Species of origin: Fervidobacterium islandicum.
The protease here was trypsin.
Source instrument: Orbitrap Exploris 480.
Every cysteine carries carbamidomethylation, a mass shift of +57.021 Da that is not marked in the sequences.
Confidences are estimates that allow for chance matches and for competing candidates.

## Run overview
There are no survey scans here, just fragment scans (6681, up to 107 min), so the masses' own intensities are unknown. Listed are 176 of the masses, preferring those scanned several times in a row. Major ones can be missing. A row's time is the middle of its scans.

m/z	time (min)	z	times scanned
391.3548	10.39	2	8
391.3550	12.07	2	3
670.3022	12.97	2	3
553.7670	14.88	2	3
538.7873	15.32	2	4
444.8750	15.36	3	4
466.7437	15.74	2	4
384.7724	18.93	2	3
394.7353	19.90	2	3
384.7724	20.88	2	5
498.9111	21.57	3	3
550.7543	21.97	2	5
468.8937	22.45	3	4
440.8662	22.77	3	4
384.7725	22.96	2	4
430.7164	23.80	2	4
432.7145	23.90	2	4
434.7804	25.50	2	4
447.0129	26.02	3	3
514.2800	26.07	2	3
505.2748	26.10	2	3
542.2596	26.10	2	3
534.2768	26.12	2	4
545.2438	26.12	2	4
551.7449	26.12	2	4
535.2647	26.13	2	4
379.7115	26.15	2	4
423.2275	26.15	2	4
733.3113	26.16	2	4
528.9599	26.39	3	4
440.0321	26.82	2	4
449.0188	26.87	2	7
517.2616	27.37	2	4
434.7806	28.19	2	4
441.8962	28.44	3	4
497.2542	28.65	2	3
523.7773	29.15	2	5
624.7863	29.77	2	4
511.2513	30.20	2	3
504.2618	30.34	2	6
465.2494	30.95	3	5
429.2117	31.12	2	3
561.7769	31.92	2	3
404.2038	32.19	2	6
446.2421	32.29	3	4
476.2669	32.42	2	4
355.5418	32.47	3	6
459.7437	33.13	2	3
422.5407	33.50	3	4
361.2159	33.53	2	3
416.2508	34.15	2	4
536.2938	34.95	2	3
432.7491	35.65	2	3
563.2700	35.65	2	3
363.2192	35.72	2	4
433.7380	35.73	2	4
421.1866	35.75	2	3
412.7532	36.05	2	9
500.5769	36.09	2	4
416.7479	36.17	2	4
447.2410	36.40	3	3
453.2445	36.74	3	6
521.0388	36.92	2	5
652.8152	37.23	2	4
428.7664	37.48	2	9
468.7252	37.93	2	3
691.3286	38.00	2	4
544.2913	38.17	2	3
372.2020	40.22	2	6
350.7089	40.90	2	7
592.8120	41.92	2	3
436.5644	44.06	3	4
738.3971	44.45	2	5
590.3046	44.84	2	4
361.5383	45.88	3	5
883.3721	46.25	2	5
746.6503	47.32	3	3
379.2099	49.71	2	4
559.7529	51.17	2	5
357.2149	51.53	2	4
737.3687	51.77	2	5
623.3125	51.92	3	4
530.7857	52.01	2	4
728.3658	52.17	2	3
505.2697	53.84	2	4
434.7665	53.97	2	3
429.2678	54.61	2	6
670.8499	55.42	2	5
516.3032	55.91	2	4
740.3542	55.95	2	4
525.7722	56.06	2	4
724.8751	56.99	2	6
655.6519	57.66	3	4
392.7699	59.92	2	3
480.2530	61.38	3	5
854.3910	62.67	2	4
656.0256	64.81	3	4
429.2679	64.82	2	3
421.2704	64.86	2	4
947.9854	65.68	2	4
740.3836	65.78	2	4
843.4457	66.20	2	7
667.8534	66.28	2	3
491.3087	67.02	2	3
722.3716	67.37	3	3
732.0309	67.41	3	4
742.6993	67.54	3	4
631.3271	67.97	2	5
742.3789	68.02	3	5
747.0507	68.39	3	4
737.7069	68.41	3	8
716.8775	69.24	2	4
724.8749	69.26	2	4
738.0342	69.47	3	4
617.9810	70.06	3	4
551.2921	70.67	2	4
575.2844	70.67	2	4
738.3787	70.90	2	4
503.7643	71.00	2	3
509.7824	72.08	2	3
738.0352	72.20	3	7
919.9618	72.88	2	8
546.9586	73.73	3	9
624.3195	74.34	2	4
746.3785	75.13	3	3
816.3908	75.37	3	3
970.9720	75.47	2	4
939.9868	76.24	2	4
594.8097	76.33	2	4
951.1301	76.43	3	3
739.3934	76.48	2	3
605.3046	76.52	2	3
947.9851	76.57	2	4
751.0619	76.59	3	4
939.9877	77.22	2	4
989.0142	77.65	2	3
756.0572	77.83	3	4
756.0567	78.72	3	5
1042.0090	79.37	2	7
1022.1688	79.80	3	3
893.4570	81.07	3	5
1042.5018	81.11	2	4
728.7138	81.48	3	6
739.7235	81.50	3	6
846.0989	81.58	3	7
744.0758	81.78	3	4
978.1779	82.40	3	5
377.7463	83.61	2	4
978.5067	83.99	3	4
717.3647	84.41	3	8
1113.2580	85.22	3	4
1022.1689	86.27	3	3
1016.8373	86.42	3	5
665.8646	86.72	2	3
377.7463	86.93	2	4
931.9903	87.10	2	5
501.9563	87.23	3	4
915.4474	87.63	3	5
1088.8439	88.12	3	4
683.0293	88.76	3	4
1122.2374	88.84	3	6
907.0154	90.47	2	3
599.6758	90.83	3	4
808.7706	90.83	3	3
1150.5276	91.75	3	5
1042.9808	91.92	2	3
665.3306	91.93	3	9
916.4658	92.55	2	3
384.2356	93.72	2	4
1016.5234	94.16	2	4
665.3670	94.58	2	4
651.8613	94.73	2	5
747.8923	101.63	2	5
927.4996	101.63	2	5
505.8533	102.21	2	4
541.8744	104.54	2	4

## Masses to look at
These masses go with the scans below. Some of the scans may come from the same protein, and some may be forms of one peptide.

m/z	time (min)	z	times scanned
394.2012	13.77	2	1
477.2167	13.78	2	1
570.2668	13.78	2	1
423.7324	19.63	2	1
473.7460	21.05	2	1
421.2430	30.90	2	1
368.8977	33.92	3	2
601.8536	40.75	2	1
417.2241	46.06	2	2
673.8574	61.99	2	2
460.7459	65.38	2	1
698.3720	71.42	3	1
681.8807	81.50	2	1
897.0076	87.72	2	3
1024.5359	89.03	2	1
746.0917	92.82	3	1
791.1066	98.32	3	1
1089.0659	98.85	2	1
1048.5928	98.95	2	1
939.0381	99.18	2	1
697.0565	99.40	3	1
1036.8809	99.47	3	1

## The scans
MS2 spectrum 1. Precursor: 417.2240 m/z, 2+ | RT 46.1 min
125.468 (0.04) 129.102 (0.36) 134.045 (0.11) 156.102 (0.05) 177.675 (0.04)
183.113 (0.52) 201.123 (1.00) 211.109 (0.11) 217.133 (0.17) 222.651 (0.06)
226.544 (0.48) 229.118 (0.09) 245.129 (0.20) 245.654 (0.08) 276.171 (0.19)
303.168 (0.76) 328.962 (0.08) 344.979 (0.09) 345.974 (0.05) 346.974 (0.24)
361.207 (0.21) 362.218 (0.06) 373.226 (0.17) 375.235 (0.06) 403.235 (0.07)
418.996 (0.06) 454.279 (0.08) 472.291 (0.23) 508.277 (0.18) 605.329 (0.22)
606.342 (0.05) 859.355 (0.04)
Best match: EVPFKVD
Certainty: 0.95
Protein: Nucleotide-binding protein (NA23_10025, A0AAI8CLE2)
Labelled peaks: y1 +D = 134.045; y3 +KV = 361.207; y4 +F = 508.277; y5 +P = 605.329; y5++ = 303.168; b2 +EV = 229.118; b2-H2O = 211.109; a2 = 201.123; internal-PF-CO = 217.133; internal-PF = 245.129; internal-FK = 276.171; internal-PFK = 373.226; internal-VPFK = 472.291

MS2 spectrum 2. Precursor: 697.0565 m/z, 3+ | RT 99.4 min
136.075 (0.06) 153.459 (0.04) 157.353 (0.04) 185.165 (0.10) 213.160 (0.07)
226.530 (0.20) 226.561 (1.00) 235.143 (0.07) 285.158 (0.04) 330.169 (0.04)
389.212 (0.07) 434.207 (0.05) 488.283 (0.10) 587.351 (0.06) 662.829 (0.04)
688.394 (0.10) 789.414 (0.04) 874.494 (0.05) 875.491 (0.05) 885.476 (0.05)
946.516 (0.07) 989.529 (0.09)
Best match: VYNGILEIVVDSVTVVGNAK
Certainty: 0.90
Protein: Uncharacterized protein (NA23_10015, A0AAI8GDM9)
Labelled peaks: y4 = 389.212; y5 +V = 488.283; y6 +V = 587.351; y7 +T = 688.394; y9 +SV = 874.494; y10 +D = 989.529; b4 = 434.207; b7 +ILE = 789.414; b8-NH3 = 885.476; a2 = 235.143; internal-NGI = 285.158; imm(Y) = 136.075; y9 13C = 875.491

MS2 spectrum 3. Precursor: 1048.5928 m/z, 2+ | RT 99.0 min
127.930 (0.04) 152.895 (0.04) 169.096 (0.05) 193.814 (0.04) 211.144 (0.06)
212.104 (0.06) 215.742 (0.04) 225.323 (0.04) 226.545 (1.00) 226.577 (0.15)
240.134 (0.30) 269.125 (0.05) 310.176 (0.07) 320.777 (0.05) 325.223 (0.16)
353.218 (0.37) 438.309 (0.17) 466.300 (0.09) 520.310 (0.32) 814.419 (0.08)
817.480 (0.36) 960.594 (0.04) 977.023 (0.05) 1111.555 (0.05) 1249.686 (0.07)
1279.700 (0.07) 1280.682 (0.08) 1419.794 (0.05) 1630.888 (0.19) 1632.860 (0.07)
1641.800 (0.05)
Best match: IPAALPNGLLGFDPSLPLYK
Certainty: 0.90
Protein: a variant or close relative of ABC transporter substrate-binding protein (NA23_03665, A0AAI8CK95)
Labelled peaks: y2 +YK = 310.176; y4 +PL = 520.310; y7 +PSL = 817.480; y11 = 1249.686; y13 +GL = 1419.794; y15 +PN = 1630.888; b2 +IP = 211.144; b4 +AA = 353.218; b5 +L = 466.300; b10 = 960.594; b13 +GFD = 1279.700; a4 = 325.223; a5 = 438.309; internal-PAA = 240.134; internal-PNG = 269.125

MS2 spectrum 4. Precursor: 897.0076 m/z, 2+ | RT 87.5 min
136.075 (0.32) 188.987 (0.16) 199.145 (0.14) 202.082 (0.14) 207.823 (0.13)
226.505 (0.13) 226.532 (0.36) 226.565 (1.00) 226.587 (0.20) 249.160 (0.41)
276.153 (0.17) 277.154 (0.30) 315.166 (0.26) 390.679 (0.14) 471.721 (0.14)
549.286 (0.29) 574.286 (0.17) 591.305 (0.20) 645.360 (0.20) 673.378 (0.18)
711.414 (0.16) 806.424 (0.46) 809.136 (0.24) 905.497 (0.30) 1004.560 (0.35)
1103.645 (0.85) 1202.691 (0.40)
Best match: YLSNLVVVVGTVSSVEK
Certainty: 0.99
Protein: Nucleotide-binding protein (NA23_10025, A0AAI8CLE2)
Labelled peaks: y2 +EK = 276.153; y5 +SSV = 549.286; y8 +GTV = 806.424; y9 +V = 905.497; y10 +V = 1004.560; y11 +V = 1103.645; y12 +V = 1202.691; b2 +YL = 277.154; b5 +SNL = 591.305; b5-NH3 = 574.286; a2 = 249.160; internal-VV = 199.145; internal-SN = 202.082; internal-LSN = 315.166; imm(Y) = 136.075

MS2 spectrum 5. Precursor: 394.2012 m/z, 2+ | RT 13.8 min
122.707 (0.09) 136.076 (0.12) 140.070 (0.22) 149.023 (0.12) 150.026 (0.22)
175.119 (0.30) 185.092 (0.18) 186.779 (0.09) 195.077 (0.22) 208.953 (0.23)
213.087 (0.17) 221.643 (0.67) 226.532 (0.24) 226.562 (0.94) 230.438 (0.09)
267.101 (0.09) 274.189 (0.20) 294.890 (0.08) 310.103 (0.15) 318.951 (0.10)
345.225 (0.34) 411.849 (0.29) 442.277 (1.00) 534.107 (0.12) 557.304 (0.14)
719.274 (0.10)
Best match: ETDPAVR
Certainty: 0.99
Protein: ABC transporter substrate-binding protein (NA23_03665, A0AAI8CK95)
Labelled peaks: y1 +R = 175.119; y2 +V = 274.189; y3 +A = 345.225; y4 +P = 442.277; y4++ = 221.643; y5 +D = 557.304; b2-H2O = 213.087

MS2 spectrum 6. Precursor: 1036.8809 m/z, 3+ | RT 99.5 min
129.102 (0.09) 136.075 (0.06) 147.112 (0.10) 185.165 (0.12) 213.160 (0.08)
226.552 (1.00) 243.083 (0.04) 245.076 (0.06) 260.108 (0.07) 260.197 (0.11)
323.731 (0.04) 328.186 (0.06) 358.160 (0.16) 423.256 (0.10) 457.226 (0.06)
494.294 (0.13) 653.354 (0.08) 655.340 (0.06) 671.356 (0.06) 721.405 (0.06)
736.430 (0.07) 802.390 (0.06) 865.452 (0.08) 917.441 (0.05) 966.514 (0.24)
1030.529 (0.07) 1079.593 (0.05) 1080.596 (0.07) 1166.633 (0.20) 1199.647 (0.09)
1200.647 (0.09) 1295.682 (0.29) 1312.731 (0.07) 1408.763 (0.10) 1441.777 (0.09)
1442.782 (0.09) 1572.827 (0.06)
Best match: VLDELTLTKADLEMQIESLTEELAYLK
Certainty: 0.99
Protein: Keratin, type I cytoskeletal 10 (KRT10, P13645, Homo sapiens) (or a close relative), a common contaminant
Labelled peaks: y1 +K = 147.112; y2 +L = 260.197; y3 +Y = 423.256; y4 +A = 494.294; y6 +EL = 736.430; y7 +E = 865.452; y8 +T = 966.514; y9 +L = 1079.593; y10 +S = 1166.633; y11 +E = 1295.682; y12 +I = 1408.763; b2 +VL = 213.160; b3 +D = 328.186; b4 +E = 457.226; b6 +LT = 671.356; b11 = 1199.647; b12 +L = 1312.731; b13 +E = 1441.777; b13++ = 721.405; b14 +M = 1572.827; y1-H2O = 129.102; b6-H2O = 653.354; a2 = 185.165; internal-DE = 245.076; internal-MQ = 260.108; internal-LDE = 358.160; imm(Y) = 136.075; y9 13C = 1080.596; b11 13C = 1200.647; b13 13C = 1442.782

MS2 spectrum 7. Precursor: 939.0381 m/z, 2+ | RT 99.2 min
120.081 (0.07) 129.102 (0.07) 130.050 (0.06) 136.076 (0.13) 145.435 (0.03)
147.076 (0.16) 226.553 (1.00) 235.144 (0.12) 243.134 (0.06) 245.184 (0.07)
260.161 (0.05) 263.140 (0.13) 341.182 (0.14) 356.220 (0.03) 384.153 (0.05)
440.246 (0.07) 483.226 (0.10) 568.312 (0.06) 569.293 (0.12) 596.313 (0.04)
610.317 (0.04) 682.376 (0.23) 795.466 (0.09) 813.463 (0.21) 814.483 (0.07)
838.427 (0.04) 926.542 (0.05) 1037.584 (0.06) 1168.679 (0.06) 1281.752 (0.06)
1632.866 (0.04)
Best match: VYYGILEIIPDKVEIL
Certainty: 0.99
Protein: Nucleotide-binding protein (NA23_10025, A0AAI8CLE2)
Labelled peaks: y2 +IL = 245.184; y7 = 813.463; y8 +I = 926.542; y10 +EI = 1168.679; y11 +L = 1281.752; b2 +VY = 263.140; b4 +YG = 483.226; b5 +I = 596.313; b7 +LE = 838.427; b14 = 1632.866; y3-H2O = 356.220; y7-H2O = 795.466; a2 = 235.144; a5 = 568.312; internal-PDK = 341.182; internal-YYG = 384.153; internal-PDKV = 440.246; internal-PDKVE = 569.293; internal-PDKVEI = 682.376; imm(Y) = 136.076

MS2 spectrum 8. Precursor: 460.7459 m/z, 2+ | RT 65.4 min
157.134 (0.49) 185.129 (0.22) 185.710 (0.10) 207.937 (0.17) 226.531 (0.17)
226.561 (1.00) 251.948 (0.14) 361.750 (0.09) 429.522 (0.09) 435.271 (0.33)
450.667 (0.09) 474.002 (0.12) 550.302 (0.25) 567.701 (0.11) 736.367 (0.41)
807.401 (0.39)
Best match: LAADDFRL
Certainty: 0.95
Close rivals: LAADDFRI (confidence 0.05)
The I/L forms fit the peaks equally well.
Protein: Keratin, type I cytoskeletal 10 (KRT10, P13645, Homo sapiens) (or a close relative), a common contaminant
Labelled peaks (first sequence): y3 +FRL = 435.271; y4 +D = 550.302; y6 +AD = 736.367; y7 +A = 807.401; b2 +LA = 185.129; a2 = 157.134

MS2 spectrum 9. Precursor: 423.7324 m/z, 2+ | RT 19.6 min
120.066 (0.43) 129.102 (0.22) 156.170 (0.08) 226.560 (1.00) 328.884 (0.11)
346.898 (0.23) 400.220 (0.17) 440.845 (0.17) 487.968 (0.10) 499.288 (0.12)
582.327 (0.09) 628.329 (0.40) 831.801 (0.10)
Best match: VGDKVEVT
Certainty: 0.99
Protein: Nucleotide-binding protein (NA23_10025, A0AAI8CLE2)
Labelled peaks: y1 +T = 120.066; b4 = 400.220; b5 +V = 499.288; b6 +E = 628.329; a2 = 129.102

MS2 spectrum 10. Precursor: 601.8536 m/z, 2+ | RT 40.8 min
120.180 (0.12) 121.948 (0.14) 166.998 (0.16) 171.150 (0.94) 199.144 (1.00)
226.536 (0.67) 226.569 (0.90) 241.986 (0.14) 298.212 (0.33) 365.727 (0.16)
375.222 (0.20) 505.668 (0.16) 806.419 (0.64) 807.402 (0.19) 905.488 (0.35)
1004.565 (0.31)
Relative to scan 4, the neutral mass is about 590.31 Da lighter. Recurring here: that scan's y8, y9 and y10.
Best match: VVVVGTVSSVEK
Certainty: 0.90
Protein: Nucleotide-binding protein (NA23_10025, A0AAI8CLE2)
Labelled peaks: y3 +VEK = 375.222; y8 = 806.419; y9 +V = 905.488; y10 +V = 1004.565; b2 +VV = 199.144; b3 +V = 298.212; a2 = 171.150

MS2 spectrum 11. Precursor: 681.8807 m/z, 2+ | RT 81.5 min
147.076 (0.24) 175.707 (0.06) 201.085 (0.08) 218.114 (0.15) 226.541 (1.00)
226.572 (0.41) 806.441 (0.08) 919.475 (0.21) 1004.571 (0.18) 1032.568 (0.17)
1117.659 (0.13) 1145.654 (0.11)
Best match: RPYGAFLNIIAQ
Certainty: 0.90
Protein: ABC transporter substrate-binding protein (NA23_03665, A0AAI8CK95)
Labelled peaks: y1 +Q = 147.076; y2 +A = 218.114; b8 = 919.475; b9 +I = 1032.568; b10 +I = 1145.654; y2-NH3 = 201.085; a9 = 1004.571; a10 = 1117.659

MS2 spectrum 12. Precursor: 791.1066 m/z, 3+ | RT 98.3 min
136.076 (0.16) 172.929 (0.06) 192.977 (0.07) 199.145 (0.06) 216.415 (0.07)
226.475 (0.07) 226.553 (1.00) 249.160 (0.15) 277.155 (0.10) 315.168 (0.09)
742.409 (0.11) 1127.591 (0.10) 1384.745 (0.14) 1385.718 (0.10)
Compared with scan 4, the neutral mass is about 578.30 Da heavier. Recurring here: scan 4's b2. Shifted by that mass: that scan's y5 to 1127.591 (y9 here), y8 to 1384.745 (y12 here).
Best match: YLSNLVVVVGTVSSVEKFQFR
Certainty: 0.60
Protein: Nucleotide-binding protein (NA23_10025, A0AAI8CLE2), if the peptide is right
Labelled peaks: y9 = 1127.591; y12 +GTV = 1384.745; y13++ +V = 742.409; b2 +YL = 277.155; a2 = 249.160; internal-LSN = 315.168; imm(Y) = 136.076

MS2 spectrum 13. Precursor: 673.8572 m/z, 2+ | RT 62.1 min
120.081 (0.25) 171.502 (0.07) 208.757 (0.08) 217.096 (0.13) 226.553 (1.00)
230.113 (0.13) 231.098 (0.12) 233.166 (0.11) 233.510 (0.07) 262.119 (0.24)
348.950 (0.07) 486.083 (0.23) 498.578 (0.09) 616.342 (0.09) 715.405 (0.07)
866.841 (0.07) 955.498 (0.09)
Best match: FNLQEVQNNLK
Certainty: 0.90
Protein: ABC transporter substrate-binding protein (NA23_03665, A0AAI8CK95)
Labelled peaks: y5 = 616.342; y6 +V = 715.405; b2 +FN = 262.119; y8-NH3 = 955.498; imm(F) = 120.081

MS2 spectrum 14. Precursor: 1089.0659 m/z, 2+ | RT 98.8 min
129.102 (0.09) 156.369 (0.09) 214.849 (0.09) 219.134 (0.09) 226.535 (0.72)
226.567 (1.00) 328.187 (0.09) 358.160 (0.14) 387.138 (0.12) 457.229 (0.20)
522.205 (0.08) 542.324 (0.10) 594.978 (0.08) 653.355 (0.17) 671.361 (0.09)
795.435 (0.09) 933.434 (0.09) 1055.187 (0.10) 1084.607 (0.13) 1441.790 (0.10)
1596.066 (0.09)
Relative to scan 6, this peptide measures about 931.50 Da lighter. The peaks in common include that scan's b3, b4, b6 and b13.
Best match: VLDELTLTKADLEM[Oxidation]QIESL
Certainty: 0.90
Protein: Keratin, type I cytoskeletal 10 (KRT10, P13645, Homo sapiens) (or a close relative), a common contaminant
Labelled peaks: y2 +SL = 219.134; b3 +VLD = 328.187; b4 +E = 457.229; b6 +LT = 671.361; b13 = 1441.790; b6-H2O = 653.355; internal-LDE = 358.160

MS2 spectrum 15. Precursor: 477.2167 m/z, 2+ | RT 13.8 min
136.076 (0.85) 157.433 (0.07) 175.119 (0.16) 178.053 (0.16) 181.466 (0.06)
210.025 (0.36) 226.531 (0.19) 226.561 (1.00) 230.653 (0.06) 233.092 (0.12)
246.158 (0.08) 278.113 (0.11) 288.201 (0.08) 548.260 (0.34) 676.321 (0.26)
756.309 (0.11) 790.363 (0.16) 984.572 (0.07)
Best match: YNQGNMAR
Certainty: 0.99
Protein: ABC transporter substrate-binding protein (NA23_03665, A0AAI8CK95)
Labelled peaks: y1 +R = 175.119; y2 +A = 246.158; y5 +GNM = 548.260; y6 +Q = 676.321; y7 +N = 790.363; b2 +YN = 278.113; imm(Y) = 136.076

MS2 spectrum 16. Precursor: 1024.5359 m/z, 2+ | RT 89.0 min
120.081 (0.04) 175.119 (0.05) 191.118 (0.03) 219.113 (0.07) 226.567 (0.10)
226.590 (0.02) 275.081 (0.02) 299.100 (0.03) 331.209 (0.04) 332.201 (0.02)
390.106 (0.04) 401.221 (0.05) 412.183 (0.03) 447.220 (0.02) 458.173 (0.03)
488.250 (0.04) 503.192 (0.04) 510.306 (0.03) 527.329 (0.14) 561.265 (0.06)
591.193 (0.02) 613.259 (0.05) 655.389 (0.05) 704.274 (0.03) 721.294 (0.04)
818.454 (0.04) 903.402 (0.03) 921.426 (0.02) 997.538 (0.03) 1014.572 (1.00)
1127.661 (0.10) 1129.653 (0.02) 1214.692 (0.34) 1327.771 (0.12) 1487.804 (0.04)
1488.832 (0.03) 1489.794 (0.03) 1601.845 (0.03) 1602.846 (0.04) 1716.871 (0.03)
Best match: FAIDNCISIPVYQPVGVR
Certainty: 0.99
Protein: ABC transporter substrate-binding protein (NA23_03665, A0AAI8CK95)
Labelled peaks: y1 +R = 175.119; y3 +GV = 331.209; y5 +PV = 527.329; y6 +Q = 655.389; y7 +Y = 818.454; y9 +PV = 1014.572; y10 +I = 1127.661; y11 +S = 1214.692; y12 +I = 1327.771; y13 +C = 1487.804; y14 +N = 1601.845; y15 +D = 1716.871; b2 +FA = 219.113; b3 +I = 332.201; b4 +D = 447.220; b5 +N = 561.265; b6 +C = 721.294; b8 +IS = 921.426; y5-NH3 = 510.306; y9-NH3 = 997.538; b6-NH3 = 704.274; b8-H2O = 903.402; a2 = 191.118; internal-NC = 275.081; internal-DNC = 390.106; internal-PVYQ = 488.250; internal-IDNC = 503.192; imm(F) = 120.081; y14 13C = 1602.846

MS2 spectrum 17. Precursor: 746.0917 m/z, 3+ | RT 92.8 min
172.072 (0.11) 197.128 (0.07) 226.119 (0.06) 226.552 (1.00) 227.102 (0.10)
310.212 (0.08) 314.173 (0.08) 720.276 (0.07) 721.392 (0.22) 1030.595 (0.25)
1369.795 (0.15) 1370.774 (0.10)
Best match: GNVGIAEILPEIPVIPADYKK
Certainty: 0.60
Protein: Uncharacterized protein (NA23_08815, A0AAI8CMV1), if the peptide is right
Labelled peaks: y6 = 721.392; y9 +PVI = 1030.595; y12 +PEI = 1369.795; b2 +GN = 172.072; internal-IPV = 310.212; internal-IAE = 314.173

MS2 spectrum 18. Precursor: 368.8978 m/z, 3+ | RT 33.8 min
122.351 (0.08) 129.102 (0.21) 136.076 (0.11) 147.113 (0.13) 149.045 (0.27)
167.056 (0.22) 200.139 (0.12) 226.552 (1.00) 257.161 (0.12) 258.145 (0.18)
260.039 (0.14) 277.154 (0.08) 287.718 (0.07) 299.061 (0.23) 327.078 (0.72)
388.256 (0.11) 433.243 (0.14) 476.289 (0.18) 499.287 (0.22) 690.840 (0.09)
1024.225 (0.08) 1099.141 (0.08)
Best match: AKLYIQIQK
Certainty: 0.99
Protein: ABC transporter substrate-binding protein (NA23_03665, A0AAI8CK95)
Labelled peaks: y1 +K = 147.113; y3 +IQ = 388.256; b2 +AK = 200.139; b4 +LY = 476.289; y1-H2O = 129.102; y2-H2O = 257.161; y2-NH3 = 258.145; y4-NH3 = 499.287; imm(Y) = 136.076

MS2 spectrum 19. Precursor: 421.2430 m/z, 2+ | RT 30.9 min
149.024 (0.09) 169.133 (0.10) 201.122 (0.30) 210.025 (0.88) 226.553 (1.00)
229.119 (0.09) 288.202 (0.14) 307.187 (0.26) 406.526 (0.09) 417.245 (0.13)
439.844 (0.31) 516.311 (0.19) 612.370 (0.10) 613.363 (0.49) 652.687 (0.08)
Best match: DLPEVLR
Certainty: 0.35
Close rivals: VEPVELR (confidence 0.20)
More than one sequence is compatible with the scan.
Labelled peaks (first sequence): y2 +LR = 288.202; y4 +EV = 516.311; y5 +P = 613.363; y5++ = 307.187; b2 +DL = 229.119; a2 = 201.122

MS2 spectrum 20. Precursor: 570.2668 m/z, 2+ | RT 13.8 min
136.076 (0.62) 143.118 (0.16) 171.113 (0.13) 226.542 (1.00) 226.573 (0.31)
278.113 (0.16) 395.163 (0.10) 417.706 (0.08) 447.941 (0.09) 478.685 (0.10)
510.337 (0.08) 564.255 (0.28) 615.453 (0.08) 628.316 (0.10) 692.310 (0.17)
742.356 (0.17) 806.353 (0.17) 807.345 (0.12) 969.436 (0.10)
Best match: VAYNQGNM[Oxidation]AR
Certainty: 0.90
Protein: ABC transporter substrate-binding protein (NA23_03665, A0AAI8CK95)
Labelled peaks: y5 = 564.255; y6 +Q = 692.310; y7 +N = 806.353; y8 +Y = 969.436; b2 +VA = 171.113; y6-CH4SO = 628.316; y7-CH4SO = 742.356; y7-NH3++ = 395.163; a2 = 143.118; internal-YN = 278.113; imm(Y) = 136.076

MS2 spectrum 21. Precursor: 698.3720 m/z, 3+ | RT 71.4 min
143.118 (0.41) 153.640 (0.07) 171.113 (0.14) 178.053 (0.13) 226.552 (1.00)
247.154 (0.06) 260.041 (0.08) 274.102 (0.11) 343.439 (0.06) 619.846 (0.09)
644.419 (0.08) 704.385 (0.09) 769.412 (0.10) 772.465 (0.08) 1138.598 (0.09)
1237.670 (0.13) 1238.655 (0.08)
Best match: AVDGTIEAVVNDHGLVQVTR
Certainty: 0.90
Protein: Uncharacterized protein (NA23_08815, A0AAI8CMV1)
Labelled peaks: y7 = 772.465; y10 +NDH = 1138.598; y11 +V = 1237.670; y13++ +AV = 704.385; b2 +AV = 171.113; a2 = 143.118; internal-DGT = 274.102

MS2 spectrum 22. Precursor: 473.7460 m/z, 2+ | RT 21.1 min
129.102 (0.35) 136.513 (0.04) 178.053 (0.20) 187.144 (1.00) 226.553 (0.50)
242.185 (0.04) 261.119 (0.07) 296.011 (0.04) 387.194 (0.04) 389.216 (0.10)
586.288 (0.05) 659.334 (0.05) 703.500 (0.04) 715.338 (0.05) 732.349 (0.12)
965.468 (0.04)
Best match: TIDDLKNQ
Certainty: 0.60
Protein: Keratin, type I cytoskeletal 10 (KRT10, P13645, Homo sapiens) (or a close relative), a common contaminant, if the peptide is right
Labelled peaks: y2 +NQ = 261.119; y3 +K = 389.216; y6 +DDL = 732.349; y6-NH3 = 715.338; a2 = 187.144; internal-LK = 242.185

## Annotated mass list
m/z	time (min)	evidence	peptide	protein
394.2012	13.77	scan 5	ETDPAVR	ABC transporter substrate-binding protein (A0AAI8CK95)
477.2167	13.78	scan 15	YNQGNMAR	ABC transporter substrate-binding protein (A0AAI8CK95)
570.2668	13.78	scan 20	VAYNQGNM[Oxidation]AR	ABC transporter substrate-binding protein (A0AAI8CK95)
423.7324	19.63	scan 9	VGDKVEVT	Nucleotide-binding protein (A0AAI8CLE2)
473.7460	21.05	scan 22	TIDDLKNQ (uncertain)	KRT10 of Homo sapiens (or a close relative), a contaminant, if the peptide is right
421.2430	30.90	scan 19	DLPEVLR (only a guess)	-
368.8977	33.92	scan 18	AKLYIQIQK	ABC transporter substrate-binding protein (A0AAI8CK95)
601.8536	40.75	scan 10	VVVVGTVSSVEK	Nucleotide-binding protein (A0AAI8CLE2)
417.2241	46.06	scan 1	EVPFKVD	Nucleotide-binding protein (A0AAI8CLE2)
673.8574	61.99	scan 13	FNLQEVQNNLK	ABC transporter substrate-binding protein (A0AAI8CK95)
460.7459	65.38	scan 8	LAADDFRL	KRT10 of Homo sapiens (or a close relative), a contaminant
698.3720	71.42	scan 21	AVDGTIEAVVNDHGLVQVTR	Uncharacterized protein (A0AAI8CMV1)
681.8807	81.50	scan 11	RPYGAFLNIIAQ	ABC transporter substrate-binding protein (A0AAI8CK95)
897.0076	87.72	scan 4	YLSNLVVVVGTVSSVEK	Nucleotide-binding protein (A0AAI8CLE2)
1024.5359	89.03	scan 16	FAIDNCISIPVYQPVGVR	ABC transporter substrate-binding protein (A0AAI8CK95)
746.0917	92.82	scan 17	GNVGIAEILPEIPVIPADYKK (uncertain)	Uncharacterized protein (A0AAI8CMV1), if the peptide is right
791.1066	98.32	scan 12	YLSNLVVVVGTVSSVEKFQFR (uncertain)	Nucleotide-binding protein (A0AAI8CLE2), if the peptide is right
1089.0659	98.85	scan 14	VLDELTLTKADLEM[Oxidation]QIESL	KRT10 of Homo sapiens (or a close relative), a contaminant
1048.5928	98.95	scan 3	IPAALPNGLLGFDPSLPLYK	a variant or close relative of ABC transporter substrate-binding protein (A0AAI8CK95)
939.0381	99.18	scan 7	VYYGILEIIPDKVEIL	Nucleotide-binding protein (A0AAI8CLE2)
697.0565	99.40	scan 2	VYNGILEIVVDSVTVVGNAK	Uncharacterized protein (A0AAI8GDM9)
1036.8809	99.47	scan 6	VLDELTLTKADLEMQIESLTEELAYLK	KRT10 of Homo sapiens (or a close relative), a contaminant

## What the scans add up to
- Scans 1, 4, 7, 9 and 10: 5 peptides of Nucleotide-binding protein (NA23_10025, A0AAI8CLE2). These scans cover residues 88-103, 121-137, 156-162 and 166-173 of its 196 residues. Scan 12 may belong here too.
- Scans 3, 5, 11, 13, 15, 16, 18 and 20: 8 peptides of ABC transporter substrate-binding protein (NA23_03665, A0AAI8CK95) or of its close relatives.
- Scans 6, 8 and 14: 3 peptides of Keratin, type I cytoskeletal 10 (KRT10, P13645, Homo sapiens), a common contaminant. These scans cover residues 229-236 and 258-284 of its 584 residues. Scan 22 may belong here too.